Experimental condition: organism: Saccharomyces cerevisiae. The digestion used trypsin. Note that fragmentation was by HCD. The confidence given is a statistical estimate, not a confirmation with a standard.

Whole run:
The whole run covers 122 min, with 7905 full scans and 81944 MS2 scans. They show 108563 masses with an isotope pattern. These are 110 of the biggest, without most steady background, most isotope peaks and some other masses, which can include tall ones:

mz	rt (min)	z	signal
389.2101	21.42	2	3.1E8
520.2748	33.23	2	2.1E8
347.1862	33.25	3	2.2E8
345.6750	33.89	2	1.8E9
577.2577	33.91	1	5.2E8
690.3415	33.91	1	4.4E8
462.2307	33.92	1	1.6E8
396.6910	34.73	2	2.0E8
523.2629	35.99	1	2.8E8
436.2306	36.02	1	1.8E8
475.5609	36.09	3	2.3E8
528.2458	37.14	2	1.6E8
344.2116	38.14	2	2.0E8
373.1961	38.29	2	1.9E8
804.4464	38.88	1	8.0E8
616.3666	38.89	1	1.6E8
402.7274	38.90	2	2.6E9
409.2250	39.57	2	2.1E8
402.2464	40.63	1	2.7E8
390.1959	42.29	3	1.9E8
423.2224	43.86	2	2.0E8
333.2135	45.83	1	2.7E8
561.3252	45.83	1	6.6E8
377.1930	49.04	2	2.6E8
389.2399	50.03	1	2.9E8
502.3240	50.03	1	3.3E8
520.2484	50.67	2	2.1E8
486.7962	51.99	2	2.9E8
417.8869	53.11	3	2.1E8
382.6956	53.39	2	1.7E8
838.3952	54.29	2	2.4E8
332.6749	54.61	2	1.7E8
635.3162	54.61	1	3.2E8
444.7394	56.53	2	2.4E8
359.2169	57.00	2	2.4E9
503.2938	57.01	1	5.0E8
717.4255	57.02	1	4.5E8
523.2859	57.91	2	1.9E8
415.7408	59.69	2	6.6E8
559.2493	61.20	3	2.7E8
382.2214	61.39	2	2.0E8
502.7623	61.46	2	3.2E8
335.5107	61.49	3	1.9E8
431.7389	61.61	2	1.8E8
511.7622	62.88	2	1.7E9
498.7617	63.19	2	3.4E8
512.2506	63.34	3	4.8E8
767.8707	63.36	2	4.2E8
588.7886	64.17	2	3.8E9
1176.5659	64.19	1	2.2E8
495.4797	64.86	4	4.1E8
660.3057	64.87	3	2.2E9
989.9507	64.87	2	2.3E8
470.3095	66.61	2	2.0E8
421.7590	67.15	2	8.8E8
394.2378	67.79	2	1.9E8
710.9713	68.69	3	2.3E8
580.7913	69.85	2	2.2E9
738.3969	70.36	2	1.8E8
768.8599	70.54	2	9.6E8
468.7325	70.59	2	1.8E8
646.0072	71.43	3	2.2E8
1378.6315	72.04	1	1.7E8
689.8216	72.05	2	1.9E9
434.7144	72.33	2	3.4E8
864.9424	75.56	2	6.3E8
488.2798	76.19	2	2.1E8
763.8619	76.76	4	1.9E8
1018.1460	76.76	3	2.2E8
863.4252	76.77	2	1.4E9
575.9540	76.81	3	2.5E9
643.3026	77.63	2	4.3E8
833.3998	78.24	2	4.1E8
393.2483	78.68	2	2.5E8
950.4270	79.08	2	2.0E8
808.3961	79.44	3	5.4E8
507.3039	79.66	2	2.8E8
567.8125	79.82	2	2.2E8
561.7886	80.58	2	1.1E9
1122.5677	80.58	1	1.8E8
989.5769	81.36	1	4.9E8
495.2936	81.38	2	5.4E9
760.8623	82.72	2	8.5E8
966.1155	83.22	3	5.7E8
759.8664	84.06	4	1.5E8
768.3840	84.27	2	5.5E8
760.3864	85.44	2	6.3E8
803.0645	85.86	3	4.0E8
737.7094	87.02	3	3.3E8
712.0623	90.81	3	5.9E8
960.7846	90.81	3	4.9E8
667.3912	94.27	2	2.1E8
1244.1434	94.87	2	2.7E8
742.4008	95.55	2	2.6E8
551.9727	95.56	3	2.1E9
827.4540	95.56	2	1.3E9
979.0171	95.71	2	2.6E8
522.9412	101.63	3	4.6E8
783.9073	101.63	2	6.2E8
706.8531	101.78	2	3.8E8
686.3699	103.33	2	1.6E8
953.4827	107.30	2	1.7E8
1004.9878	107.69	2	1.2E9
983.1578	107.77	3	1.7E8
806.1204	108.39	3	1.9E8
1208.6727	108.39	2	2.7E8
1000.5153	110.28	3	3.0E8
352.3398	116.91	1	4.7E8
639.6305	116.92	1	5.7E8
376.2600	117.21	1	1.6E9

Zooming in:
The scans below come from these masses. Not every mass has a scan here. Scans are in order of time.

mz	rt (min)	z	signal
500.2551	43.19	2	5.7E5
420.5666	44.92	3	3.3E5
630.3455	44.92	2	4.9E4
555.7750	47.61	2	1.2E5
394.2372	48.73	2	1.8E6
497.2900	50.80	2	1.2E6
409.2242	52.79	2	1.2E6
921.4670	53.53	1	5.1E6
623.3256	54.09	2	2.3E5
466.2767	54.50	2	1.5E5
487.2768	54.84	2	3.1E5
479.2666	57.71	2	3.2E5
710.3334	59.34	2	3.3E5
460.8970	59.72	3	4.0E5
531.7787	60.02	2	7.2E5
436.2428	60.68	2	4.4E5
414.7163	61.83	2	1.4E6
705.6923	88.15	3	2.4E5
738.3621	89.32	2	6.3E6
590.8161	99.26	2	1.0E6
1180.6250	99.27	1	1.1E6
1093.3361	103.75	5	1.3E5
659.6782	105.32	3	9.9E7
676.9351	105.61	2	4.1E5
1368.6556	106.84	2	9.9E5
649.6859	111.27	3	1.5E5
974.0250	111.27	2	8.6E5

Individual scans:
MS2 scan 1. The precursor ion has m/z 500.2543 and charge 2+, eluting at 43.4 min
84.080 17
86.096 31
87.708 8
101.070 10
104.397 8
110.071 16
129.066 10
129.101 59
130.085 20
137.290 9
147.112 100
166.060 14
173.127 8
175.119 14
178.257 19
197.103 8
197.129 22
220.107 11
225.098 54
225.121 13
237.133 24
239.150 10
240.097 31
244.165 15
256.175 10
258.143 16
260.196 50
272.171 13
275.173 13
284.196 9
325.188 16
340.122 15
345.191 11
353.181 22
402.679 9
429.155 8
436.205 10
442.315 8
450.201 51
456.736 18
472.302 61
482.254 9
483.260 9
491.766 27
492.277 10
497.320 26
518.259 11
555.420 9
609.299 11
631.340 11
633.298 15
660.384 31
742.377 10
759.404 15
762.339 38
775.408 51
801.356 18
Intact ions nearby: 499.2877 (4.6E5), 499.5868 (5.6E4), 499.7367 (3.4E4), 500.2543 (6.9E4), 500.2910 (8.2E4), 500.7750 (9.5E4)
Putative IDs:
  SHDYPRPK 99%
Fragment assignments:
y1	147.112
y2	244.165
y4	497.320
y5	660.384
y6	775.408
y7 2+	456.736
b2	225.098
b3	340.122
y1-H2O	129.101
y1-NH3	130.085
a2	197.103
immonium K-NH3	84.080
immonium H	110.071

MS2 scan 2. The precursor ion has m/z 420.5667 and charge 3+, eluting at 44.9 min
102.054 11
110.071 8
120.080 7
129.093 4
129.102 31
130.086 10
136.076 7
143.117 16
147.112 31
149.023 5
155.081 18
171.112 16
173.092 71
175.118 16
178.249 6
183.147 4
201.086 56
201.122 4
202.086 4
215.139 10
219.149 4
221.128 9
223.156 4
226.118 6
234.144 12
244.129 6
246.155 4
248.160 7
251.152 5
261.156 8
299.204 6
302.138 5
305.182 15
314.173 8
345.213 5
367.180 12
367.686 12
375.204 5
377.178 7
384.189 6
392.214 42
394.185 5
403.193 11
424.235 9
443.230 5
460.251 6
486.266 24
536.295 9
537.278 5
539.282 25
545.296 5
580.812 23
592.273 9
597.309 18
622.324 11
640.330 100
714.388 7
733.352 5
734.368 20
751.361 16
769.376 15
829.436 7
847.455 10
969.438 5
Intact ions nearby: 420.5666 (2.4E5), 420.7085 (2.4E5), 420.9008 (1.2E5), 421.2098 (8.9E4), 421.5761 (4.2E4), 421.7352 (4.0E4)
Putative IDs:
  VAEILHHQANK 99%
Fragment assignments:
y1	147.112
y2	261.156
y4	460.251
y5	597.309
y6	734.368
y6 2+	367.686
y7	847.455
y7 2+	424.235
y9 2+	545.296
y10 2+	580.812
b2	171.112
y1-H2O	129.102
y1-NH3	130.086
y2-NH3	244.129
y4-NH3	443.230
y9-H2O 2+	536.295
a2	143.117
int(AEI)	314.173
immonium E	102.054
immonium H	110.071
Probable second peptide in the scan: AETFSGTK, charge 2, m/z 420.71; its peaks: b2 201.086, y2 248.160, y3 305.182, y4 392.214, y5 539.282, y6 640.330, y7 769.376

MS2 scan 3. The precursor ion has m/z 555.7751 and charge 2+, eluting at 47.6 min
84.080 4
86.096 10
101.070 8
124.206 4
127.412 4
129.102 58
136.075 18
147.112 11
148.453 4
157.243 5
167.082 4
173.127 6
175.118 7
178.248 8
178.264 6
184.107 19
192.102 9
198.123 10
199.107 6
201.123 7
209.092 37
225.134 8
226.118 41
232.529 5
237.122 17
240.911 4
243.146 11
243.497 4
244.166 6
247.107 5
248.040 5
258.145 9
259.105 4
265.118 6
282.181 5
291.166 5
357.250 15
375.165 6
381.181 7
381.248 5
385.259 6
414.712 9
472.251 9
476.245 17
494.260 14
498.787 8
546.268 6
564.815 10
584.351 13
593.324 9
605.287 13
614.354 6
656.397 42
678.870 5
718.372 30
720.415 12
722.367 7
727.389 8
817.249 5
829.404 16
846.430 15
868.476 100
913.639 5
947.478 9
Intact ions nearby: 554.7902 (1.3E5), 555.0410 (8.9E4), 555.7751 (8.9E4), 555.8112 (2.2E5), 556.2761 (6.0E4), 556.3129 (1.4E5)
Putative IDs:
  YTQLEGQSGK 99%
Fragment assignments:
y1	147.112
y3	291.166
y5	476.245
y6	605.287
y7	718.372
y8	846.430
y9	947.478
b2	265.118
y1-H2O	129.102
y8-NH3	829.404
y8-H2O 2+	414.712
b2-H2O	247.107
b3-H2O	375.165
a2	237.122
immonium K-NH3	84.080
immonium L/I	86.096
immonium Q	101.070
immonium Y	136.075

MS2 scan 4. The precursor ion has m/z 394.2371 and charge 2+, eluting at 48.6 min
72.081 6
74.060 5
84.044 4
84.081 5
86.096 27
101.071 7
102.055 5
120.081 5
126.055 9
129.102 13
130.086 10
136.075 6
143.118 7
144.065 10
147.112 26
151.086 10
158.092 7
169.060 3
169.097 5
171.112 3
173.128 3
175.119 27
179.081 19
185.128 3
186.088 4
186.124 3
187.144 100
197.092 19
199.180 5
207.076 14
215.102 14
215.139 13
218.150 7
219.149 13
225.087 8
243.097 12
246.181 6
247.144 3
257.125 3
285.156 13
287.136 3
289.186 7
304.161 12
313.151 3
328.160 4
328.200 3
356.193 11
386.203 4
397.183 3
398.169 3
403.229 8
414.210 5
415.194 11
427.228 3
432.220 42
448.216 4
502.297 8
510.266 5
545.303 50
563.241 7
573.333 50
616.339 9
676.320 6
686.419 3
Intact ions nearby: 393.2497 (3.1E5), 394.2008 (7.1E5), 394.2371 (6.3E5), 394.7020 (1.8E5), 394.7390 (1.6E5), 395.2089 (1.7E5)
Putative IDs:
  TLAVNAAK 99%
Fragment assignments:
y1	147.112
y2	218.150
y3	289.186
y4	403.229
y5	502.297
y6	573.333
y7	686.419
b2	215.139
y1-H2O	129.102
y1-NH3	130.086
y4-NH3	386.203
a1	74.060
a2	187.144
int(NAA)	257.125
int(AVN)	285.156
int(AVNA)	356.193
immonium V	72.081
immonium K-NH3	84.081
immonium L/I	86.096

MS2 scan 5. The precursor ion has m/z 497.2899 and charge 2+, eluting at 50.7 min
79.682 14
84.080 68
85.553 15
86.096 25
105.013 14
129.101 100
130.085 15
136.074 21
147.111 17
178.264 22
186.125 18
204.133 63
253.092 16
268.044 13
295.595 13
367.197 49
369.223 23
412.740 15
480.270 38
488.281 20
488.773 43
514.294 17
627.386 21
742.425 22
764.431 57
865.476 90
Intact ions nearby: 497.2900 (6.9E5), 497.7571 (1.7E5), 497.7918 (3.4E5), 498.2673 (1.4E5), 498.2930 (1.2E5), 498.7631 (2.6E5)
Putative IDs:
  KTANVLYGK 99%
Fragment assignments:
y1	147.111
y2	204.133
y3	367.197
y7	764.431
y8	865.476
b5	514.294
b6	627.386
y1-H2O	129.101
y1-NH3	130.085
y2-H2O	186.125
prec-H2O 2+	488.281
prec-NH3 2+	488.773
immonium K-NH3	84.080
immonium L/I	86.096
immonium Y	136.074

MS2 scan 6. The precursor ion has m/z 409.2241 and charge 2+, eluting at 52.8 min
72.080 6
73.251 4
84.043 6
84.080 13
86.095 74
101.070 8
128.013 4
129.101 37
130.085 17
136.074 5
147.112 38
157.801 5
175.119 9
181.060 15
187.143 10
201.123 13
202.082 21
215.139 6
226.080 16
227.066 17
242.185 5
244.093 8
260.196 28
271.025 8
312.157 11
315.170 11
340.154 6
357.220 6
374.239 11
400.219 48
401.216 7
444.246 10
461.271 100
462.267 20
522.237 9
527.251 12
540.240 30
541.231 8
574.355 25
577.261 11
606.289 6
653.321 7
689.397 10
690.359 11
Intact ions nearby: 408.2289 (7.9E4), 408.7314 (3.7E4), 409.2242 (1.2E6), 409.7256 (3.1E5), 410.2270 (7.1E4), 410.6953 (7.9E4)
Putative IDs:
  QDISNLK 99%
Fragment assignments:
y1	147.112
y2	260.196
y3	374.239
y4	461.271
y5	574.355
b2	244.093
y1-H2O	129.101
y1-NH3	130.085
y2-H2O	242.185
y4-NH3	444.246
b2-H2O	226.080
b2-NH3	227.066
b5-H2O	540.240
b6-H2O	653.321
a1	101.070
prec-H2O 2+	400.219
int(IS)	201.123
int(SN)	202.082
immonium Q-NH3	84.043
immonium K-NH3	84.080
immonium L/I	86.095

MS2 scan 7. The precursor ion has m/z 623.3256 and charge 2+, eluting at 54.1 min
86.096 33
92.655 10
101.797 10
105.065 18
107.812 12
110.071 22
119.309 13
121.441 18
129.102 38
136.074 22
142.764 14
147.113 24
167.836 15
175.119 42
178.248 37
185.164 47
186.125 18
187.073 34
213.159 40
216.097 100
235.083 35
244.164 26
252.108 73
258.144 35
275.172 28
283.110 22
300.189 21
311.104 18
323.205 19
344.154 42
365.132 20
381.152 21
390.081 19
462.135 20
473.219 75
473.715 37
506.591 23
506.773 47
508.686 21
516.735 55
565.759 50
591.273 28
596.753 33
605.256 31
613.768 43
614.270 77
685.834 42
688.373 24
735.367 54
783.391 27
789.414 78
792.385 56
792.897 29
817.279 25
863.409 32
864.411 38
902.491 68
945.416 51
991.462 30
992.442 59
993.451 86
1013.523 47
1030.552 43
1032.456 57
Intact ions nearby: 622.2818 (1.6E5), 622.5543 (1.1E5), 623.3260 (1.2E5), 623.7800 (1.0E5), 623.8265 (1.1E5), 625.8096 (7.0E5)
Putative IDs:
  SQQLTNDAIQK 99%
Fragment assignments:
y1	147.113
y2	275.172
y6	688.373
y7	789.414
y8	902.491
y9	1030.552
b2	216.097
b3	344.154
y1-H2O	129.102
y2-NH3	258.144
y9-NH3	1013.523
y9-H2O 2+	506.773
immonium L/I	86.096

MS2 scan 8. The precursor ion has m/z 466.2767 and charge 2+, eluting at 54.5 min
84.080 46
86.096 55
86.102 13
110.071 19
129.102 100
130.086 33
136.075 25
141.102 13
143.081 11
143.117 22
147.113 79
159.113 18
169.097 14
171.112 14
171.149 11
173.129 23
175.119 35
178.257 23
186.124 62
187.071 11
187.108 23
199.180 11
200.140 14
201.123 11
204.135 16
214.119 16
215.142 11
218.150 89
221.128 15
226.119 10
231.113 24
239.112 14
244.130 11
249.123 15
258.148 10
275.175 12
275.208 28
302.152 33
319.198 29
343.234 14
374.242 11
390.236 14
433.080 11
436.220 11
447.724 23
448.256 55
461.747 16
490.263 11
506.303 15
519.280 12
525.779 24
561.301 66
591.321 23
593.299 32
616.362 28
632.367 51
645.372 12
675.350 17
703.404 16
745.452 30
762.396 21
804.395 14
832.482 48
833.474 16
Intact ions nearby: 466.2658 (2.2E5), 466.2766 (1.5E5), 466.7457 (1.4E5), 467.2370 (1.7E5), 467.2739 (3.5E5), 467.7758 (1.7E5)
Putative IDs:
  VSILEDKK 99%
Fragment assignments:
y1	147.113
y2	275.208
y3	390.236
y4	519.280
y5	632.367
y6	745.452
y7	832.482
b2	187.108
y1-H2O	129.102
y1-NH3	130.086
b2-H2O	169.097
a2	159.113
immonium K-NH3	84.080
immonium L/I	86.096

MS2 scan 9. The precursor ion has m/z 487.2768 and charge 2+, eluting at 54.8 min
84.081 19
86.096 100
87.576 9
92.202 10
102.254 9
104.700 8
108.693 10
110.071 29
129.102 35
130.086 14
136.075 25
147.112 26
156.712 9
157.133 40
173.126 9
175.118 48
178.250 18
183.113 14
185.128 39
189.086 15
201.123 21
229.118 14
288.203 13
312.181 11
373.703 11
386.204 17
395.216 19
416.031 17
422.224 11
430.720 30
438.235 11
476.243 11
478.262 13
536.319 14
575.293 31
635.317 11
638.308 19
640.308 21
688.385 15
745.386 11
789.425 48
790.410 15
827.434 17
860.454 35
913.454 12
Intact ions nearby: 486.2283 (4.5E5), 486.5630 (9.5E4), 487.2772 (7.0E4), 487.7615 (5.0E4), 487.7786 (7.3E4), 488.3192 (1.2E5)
Putative IDs:
  LATLHYQK 99%
Fragment assignments:
y1	147.112
y3	438.235
y4	575.293
y6	789.425
y6 2+	395.216
y7	860.454
b2	185.128
b5	536.319
b7	827.434
y1-H2O	129.102
y1-NH3	130.086
y7-NH3 2+	422.224
a2	157.133
immonium K-NH3	84.081
immonium L/I	86.096
immonium H	110.071
immonium Y	136.075

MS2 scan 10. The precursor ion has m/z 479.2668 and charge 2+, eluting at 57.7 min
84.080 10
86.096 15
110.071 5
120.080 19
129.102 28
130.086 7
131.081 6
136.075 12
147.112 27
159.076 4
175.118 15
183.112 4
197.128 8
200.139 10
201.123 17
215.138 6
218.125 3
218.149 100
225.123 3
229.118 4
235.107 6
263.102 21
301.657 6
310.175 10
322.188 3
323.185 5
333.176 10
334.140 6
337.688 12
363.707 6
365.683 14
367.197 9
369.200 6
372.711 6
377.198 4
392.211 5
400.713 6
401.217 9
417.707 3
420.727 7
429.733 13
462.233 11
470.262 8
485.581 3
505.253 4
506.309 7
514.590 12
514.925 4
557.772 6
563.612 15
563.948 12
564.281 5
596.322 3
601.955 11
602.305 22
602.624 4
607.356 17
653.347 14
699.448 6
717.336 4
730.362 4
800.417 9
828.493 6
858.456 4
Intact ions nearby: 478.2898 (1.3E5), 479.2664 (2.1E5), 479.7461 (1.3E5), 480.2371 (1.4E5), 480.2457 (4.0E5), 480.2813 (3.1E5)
Putative IDs:
  VGGHTAIFR 99%
Fragment assignments:
y1	175.118
y2	322.188
y4	506.309
y5	607.356
y6 2+	372.711
y8	858.456
y8 2+	429.733
b8 2+	392.211
y6-H2O 2+	363.707
y8-H2O 2+	420.727
b6-H2O	505.253
a2	129.102
prec-H2O 2+	470.262
immonium L/I	86.096
immonium H	110.071
immonium F	120.080

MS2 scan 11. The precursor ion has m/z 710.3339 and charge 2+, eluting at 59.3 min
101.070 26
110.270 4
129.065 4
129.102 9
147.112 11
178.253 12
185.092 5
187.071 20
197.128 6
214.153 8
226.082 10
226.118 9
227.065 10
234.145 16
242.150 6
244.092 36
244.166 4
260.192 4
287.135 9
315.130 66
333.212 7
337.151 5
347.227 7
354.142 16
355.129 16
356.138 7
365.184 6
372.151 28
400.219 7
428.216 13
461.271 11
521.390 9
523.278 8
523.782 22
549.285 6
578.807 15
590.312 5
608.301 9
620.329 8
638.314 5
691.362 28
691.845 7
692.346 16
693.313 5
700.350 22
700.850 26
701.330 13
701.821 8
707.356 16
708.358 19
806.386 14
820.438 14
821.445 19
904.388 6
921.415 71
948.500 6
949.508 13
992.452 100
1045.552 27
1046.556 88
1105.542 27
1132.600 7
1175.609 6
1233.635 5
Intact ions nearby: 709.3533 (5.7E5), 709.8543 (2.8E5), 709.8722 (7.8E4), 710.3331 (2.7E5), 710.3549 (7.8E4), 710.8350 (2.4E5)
Putative IDs:
  QDAENEKEELSK 90%
Fragment assignments:
y1	147.112
y2	234.145
y3	347.227
y9	1105.542
b2	244.092
b3	315.130
y1-H2O	129.102
b2-H2O	226.082
b2-NH3	227.065
a1	101.070
a3	287.135
prec-H2O 2+	701.330
prec-NH3 2+	701.821

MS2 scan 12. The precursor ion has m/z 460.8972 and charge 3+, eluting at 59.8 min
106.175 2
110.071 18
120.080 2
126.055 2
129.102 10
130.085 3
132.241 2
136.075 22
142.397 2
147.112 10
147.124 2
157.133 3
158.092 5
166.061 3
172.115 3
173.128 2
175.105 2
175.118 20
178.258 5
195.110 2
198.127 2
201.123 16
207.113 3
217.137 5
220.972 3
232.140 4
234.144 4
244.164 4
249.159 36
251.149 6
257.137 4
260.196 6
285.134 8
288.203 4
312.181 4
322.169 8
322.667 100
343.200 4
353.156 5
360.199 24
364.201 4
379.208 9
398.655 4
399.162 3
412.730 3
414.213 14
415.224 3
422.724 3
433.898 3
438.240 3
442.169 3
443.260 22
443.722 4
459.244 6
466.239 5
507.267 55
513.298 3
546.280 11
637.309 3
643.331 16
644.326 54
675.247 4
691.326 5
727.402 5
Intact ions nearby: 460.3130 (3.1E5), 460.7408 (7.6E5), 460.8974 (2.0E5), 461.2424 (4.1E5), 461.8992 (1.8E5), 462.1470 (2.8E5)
Putative IDs:
  SGAHIGNTPSFHR 99%
Fragment assignments:
y1	175.118
y2	312.181
y3	459.244
y4	546.280
y5	643.331
y5 2+	322.169
b4	353.156
b5	466.239
b7	637.309
y1-NH3	158.092
immonium H	110.071
immonium F	120.080

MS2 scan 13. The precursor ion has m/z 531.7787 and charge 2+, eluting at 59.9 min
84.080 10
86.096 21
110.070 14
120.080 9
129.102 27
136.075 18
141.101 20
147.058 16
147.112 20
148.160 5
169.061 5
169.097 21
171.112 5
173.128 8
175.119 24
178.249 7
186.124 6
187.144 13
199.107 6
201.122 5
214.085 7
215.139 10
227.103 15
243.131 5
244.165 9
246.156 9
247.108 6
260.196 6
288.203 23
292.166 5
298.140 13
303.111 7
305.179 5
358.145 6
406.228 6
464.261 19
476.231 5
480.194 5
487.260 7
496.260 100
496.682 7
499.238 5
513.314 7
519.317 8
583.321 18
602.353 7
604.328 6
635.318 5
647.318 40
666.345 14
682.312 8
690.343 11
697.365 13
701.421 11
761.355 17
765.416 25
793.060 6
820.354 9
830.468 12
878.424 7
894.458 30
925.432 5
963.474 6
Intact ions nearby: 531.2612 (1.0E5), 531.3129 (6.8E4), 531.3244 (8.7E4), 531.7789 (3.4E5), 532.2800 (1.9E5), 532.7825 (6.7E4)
Putative IDs:
  APEVM[+15.9949]LTSAK 99%
Fragment assignments:
y1	147.112
y3	305.179
y4	406.228
y5	519.317
y6	666.345
y7	765.416
y8	894.458
y9 2+	496.260
b2	169.097
b3	298.140
y1-H2O	129.102
y2-NH3	201.122
y6-CH4SO	602.353
y7-CH4SO	701.421
y9-CH4SO 2+	464.261
y9-H2O 2+	487.260
a2	141.101
immonium K-NH3	84.080
immonium L/I	86.096

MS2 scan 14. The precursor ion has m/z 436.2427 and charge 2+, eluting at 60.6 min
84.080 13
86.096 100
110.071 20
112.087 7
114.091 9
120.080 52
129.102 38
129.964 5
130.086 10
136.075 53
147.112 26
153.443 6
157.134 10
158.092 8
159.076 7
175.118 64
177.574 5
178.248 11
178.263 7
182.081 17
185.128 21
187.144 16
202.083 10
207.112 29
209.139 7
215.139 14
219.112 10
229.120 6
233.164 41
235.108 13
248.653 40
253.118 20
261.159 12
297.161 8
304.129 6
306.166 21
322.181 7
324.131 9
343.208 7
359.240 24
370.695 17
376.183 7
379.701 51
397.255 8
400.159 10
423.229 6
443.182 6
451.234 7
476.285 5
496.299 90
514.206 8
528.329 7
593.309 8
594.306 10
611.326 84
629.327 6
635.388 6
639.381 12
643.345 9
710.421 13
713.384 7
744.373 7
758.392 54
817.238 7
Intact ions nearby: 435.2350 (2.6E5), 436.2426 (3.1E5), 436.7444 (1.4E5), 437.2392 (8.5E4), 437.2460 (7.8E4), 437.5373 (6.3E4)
Putative IDs:
  IFDHAIR 95%
Fragment assignments:
y1	175.118
y3	359.240
y4	496.299
y4 2+	248.653
y5	611.326
y5 2+	306.166
y6	758.392
y6 2+	379.701
b2	261.159
b3	376.183
y1-NH3	158.092
y5-H2O	593.309
y5-H2O 2+	297.161
y6-H2O 2+	370.695
a2	233.164
int(AI-CO)	157.134
int(AI)	185.128
int(DHA)	324.131
int(FDH)	400.159
immonium L/I	86.096
immonium H	110.071
immonium R-NH3	112.087
immonium F	120.080

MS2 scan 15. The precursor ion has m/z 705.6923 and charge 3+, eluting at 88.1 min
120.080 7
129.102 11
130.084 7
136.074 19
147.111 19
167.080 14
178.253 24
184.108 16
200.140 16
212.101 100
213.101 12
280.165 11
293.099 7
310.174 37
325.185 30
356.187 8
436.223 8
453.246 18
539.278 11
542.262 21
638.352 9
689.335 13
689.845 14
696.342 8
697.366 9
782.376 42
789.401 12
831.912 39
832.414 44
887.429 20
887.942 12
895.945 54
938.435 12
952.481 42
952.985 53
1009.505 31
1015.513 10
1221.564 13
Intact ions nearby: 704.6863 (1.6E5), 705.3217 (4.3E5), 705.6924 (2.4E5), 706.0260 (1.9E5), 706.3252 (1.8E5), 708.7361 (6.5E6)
Putative IDs:
  PNIQVWRPADGNEVSAAYK 99%
Fragment assignments:
y1	147.111
y2	310.174
y5	539.278
y6	638.352
y9	938.435
y12	1221.564
y13 2+	689.335
y14 2+	782.376
y15 2+	831.912
y16 2+	895.945
y17 2+	952.481
y18 2+	1009.505
b2	212.101
b3	325.185
b4	453.246
b15 2+	832.414
y1-H2O	129.102
y1-NH3	130.084
y16-NH3 2+	887.429
b4-NH3	436.223
a2	184.108
immonium Y	136.074
y17 2+ M+1	952.985

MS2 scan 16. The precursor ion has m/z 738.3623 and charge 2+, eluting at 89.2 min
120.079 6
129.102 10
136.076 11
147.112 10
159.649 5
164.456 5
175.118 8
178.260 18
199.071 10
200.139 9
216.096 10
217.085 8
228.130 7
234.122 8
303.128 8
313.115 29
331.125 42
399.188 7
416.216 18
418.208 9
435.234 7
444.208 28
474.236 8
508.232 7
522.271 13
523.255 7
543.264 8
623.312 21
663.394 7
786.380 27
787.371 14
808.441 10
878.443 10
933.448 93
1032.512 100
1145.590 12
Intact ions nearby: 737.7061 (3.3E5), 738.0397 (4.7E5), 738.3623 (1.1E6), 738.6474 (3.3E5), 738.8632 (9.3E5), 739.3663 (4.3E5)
Putative IDs:
  DTNIVFYTSPYR 99%
Fragment assignments:
y1	175.118
y3	435.234
y4	522.271
y5	623.312
y6	786.380
y7	933.448
y8	1032.512
y9	1145.590
b2	217.085
b3	331.125
b4	444.208
y3-NH3	418.208
b2-H2O	199.071
b3-H2O	313.115
a3	303.128
a4	416.216
int(TN)	216.096
immonium F	120.079
immonium Y	136.076

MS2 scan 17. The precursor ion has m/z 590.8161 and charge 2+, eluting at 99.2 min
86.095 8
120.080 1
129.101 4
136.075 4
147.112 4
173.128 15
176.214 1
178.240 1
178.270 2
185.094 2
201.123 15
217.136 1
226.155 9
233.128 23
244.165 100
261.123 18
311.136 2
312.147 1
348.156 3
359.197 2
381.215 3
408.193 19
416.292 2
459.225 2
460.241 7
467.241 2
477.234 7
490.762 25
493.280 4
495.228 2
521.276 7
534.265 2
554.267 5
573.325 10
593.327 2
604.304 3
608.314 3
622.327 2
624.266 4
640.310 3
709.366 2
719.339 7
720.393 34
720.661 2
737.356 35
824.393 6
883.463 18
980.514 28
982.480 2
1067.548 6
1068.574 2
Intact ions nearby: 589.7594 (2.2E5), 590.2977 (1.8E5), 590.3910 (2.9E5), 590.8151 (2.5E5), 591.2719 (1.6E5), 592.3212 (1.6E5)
Putative IDs:
  ISPYFITDPK 99%
Fragment assignments:
y1	147.112
y2	244.165
y3	359.197
y4	460.241
y5	573.325
y6	720.393
y7	883.463
y8	980.514
y8 2+	490.762
y9	1067.548
y9 2+	534.265
b2	201.123
b5	608.314
y1-H2O	129.101
y2-H2O	226.155
a2	173.128
int(SP)	185.094
int(PY-CO)	233.128
int(PY)	261.123
int(SPY)	348.156
int(PYF)	408.193
int(FITD)	477.234
int(SPYF)	495.228
int(PYFI)	521.276
int(PYFIT)	622.327
int(PYFITD)	737.356
immonium L/I	86.095
immonium F	120.080
immonium Y	136.075

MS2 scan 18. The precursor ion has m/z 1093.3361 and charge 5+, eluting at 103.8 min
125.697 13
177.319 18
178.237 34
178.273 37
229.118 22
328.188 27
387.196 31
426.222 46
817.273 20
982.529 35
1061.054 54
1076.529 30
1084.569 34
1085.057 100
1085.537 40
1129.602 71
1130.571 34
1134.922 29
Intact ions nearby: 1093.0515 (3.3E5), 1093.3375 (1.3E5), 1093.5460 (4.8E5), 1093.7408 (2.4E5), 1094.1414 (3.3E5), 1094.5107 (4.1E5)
Putative IDs: unassigned

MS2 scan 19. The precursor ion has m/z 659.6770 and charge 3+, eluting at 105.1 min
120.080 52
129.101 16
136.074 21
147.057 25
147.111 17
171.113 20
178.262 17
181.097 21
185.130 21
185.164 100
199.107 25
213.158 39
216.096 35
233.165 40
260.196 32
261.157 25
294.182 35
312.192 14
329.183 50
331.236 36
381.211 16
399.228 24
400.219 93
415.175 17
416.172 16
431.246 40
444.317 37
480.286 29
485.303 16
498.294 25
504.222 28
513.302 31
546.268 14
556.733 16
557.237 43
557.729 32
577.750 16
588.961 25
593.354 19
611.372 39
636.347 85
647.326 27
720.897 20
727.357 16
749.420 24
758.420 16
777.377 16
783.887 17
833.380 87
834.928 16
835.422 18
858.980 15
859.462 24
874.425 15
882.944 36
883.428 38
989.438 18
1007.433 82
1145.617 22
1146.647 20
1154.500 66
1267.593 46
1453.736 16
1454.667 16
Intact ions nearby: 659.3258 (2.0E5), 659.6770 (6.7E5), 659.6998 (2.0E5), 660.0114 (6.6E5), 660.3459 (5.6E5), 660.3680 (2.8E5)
Putative IDs:
  VLPTLSVLFC[+71.0371]GETDHFK 40%
  another sequence or form 60%
Fragment assignments:
y1	147.111
y2	294.182
y3	431.246
y4	546.268
y5	647.326
y7	833.380
y8	1007.433
y8 2+	504.222
y9	1154.500
y9 2+	577.750
y10	1267.593
y12 2+	727.357
y13 2+	783.887
y15 2+	882.944
y15 3+	588.961
b2	213.158
b6	611.372
y15-NH3 2+	874.425
b6-H2O	593.354
a2	185.164
int(PT-CO)	171.113
int(PT-H2O)	181.097
int(PT)	199.107
int(LPT)	312.192
int(PTLS)	399.228
int(PTLSV)	498.294
immonium F	120.080

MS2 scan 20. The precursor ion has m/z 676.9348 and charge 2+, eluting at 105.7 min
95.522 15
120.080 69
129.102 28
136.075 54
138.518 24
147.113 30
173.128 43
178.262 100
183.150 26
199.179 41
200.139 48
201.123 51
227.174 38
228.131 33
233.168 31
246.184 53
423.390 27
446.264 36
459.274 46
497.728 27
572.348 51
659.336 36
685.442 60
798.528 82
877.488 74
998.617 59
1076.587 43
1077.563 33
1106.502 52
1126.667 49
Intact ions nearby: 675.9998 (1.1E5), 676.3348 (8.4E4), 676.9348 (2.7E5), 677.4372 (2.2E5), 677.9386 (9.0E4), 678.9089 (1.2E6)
Putative IDs:
  IIQSILLIGLNR 99%
Fragment assignments:
y4	459.274
y5	572.348
y6	685.442
y7	798.528
y9	998.617
b2	227.174
a2	199.179

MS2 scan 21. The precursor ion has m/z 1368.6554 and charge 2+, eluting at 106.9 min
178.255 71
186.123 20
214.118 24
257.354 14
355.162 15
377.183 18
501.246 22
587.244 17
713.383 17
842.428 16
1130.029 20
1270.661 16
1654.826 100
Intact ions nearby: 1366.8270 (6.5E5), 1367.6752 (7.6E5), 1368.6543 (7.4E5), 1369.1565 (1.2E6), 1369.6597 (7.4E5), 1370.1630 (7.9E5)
Putative IDs:
  NVYTPEGASYPSSIGEEIEVLYYR 90%
Fragment assignments:
y3	501.246
y6	842.428
y14	1654.826
y20 2+	1130.029
b2	214.118
b3	377.183
a2	186.123
int(PEGA)	355.162

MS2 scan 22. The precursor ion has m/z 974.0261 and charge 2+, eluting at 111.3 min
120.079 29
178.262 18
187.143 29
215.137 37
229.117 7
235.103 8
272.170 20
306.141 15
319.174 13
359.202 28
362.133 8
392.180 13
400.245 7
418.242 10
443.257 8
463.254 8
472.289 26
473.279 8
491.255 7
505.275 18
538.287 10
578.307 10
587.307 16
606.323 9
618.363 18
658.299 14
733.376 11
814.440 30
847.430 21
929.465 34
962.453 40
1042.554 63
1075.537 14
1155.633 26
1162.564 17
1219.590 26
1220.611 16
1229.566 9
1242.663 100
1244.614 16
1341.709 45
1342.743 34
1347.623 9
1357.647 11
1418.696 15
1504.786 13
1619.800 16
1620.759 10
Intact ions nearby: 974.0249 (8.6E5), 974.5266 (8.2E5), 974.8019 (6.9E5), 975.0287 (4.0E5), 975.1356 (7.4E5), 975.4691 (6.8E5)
Putative IDs:
  TLLDYVSILDNLDLSPR 99%
Fragment assignments:
y2	272.170
y3	359.202
y4	472.289
y5	587.307
y7	814.440
y8	929.465
y9	1042.554
y10	1155.633
y11	1242.663
y13	1504.786
y14	1619.800
b2	215.137
b4	443.257
b5	606.323
b12-H2O	1342.743
a2	187.143
int(LD)	229.117
int(LDY)	392.180
int(YVSI)	463.254
Probable second peptide in the scan: YAFSALFANDNLFAQGNIDNDLSVSGR, charge 3, m/z 973.80; its peaks: y3 319.174, y4 418.242, y7 733.376, y9 962.453, y10 1075.537

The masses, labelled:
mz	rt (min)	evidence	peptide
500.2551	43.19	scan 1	SHDYPRPK
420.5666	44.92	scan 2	VAEILHHQANK
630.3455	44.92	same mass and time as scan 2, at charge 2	VAEILHHQANK
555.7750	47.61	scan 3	YTQLEGQSGK
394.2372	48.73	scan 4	TLAVNAAK
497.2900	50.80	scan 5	KTANVLYGK
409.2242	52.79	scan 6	QDISNLK
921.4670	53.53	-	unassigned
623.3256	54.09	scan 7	SQQLTNDAIQK
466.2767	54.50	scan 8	VSILEDKK
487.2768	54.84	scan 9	LATLHYQK
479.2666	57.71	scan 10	VGGHTAIFR
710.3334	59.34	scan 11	QDAENEKEELSK
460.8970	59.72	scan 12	SGAHIGNTPSFHR
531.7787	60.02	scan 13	APEVM[+15.9949]LTSAK
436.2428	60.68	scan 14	IFDHAIR
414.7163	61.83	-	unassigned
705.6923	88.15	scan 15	PNIQVWRPADGNEVSAAYK
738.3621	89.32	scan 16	DTNIVFYTSPYR
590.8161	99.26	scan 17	ISPYFITDPK
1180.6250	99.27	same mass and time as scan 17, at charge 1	ISPYFITDPK
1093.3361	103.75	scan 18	unassigned
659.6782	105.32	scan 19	VLPTLSVLFC[+71.0371]GETDHFK (only a guess)
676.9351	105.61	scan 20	IIQSILLIGLNR
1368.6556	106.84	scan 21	NVYTPEGASYPSSIGEEIEVLYYR
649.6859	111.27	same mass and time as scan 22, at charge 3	TLLDYVSILDNLDLSPR
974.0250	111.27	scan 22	TLLDYVSILDNLDLSPR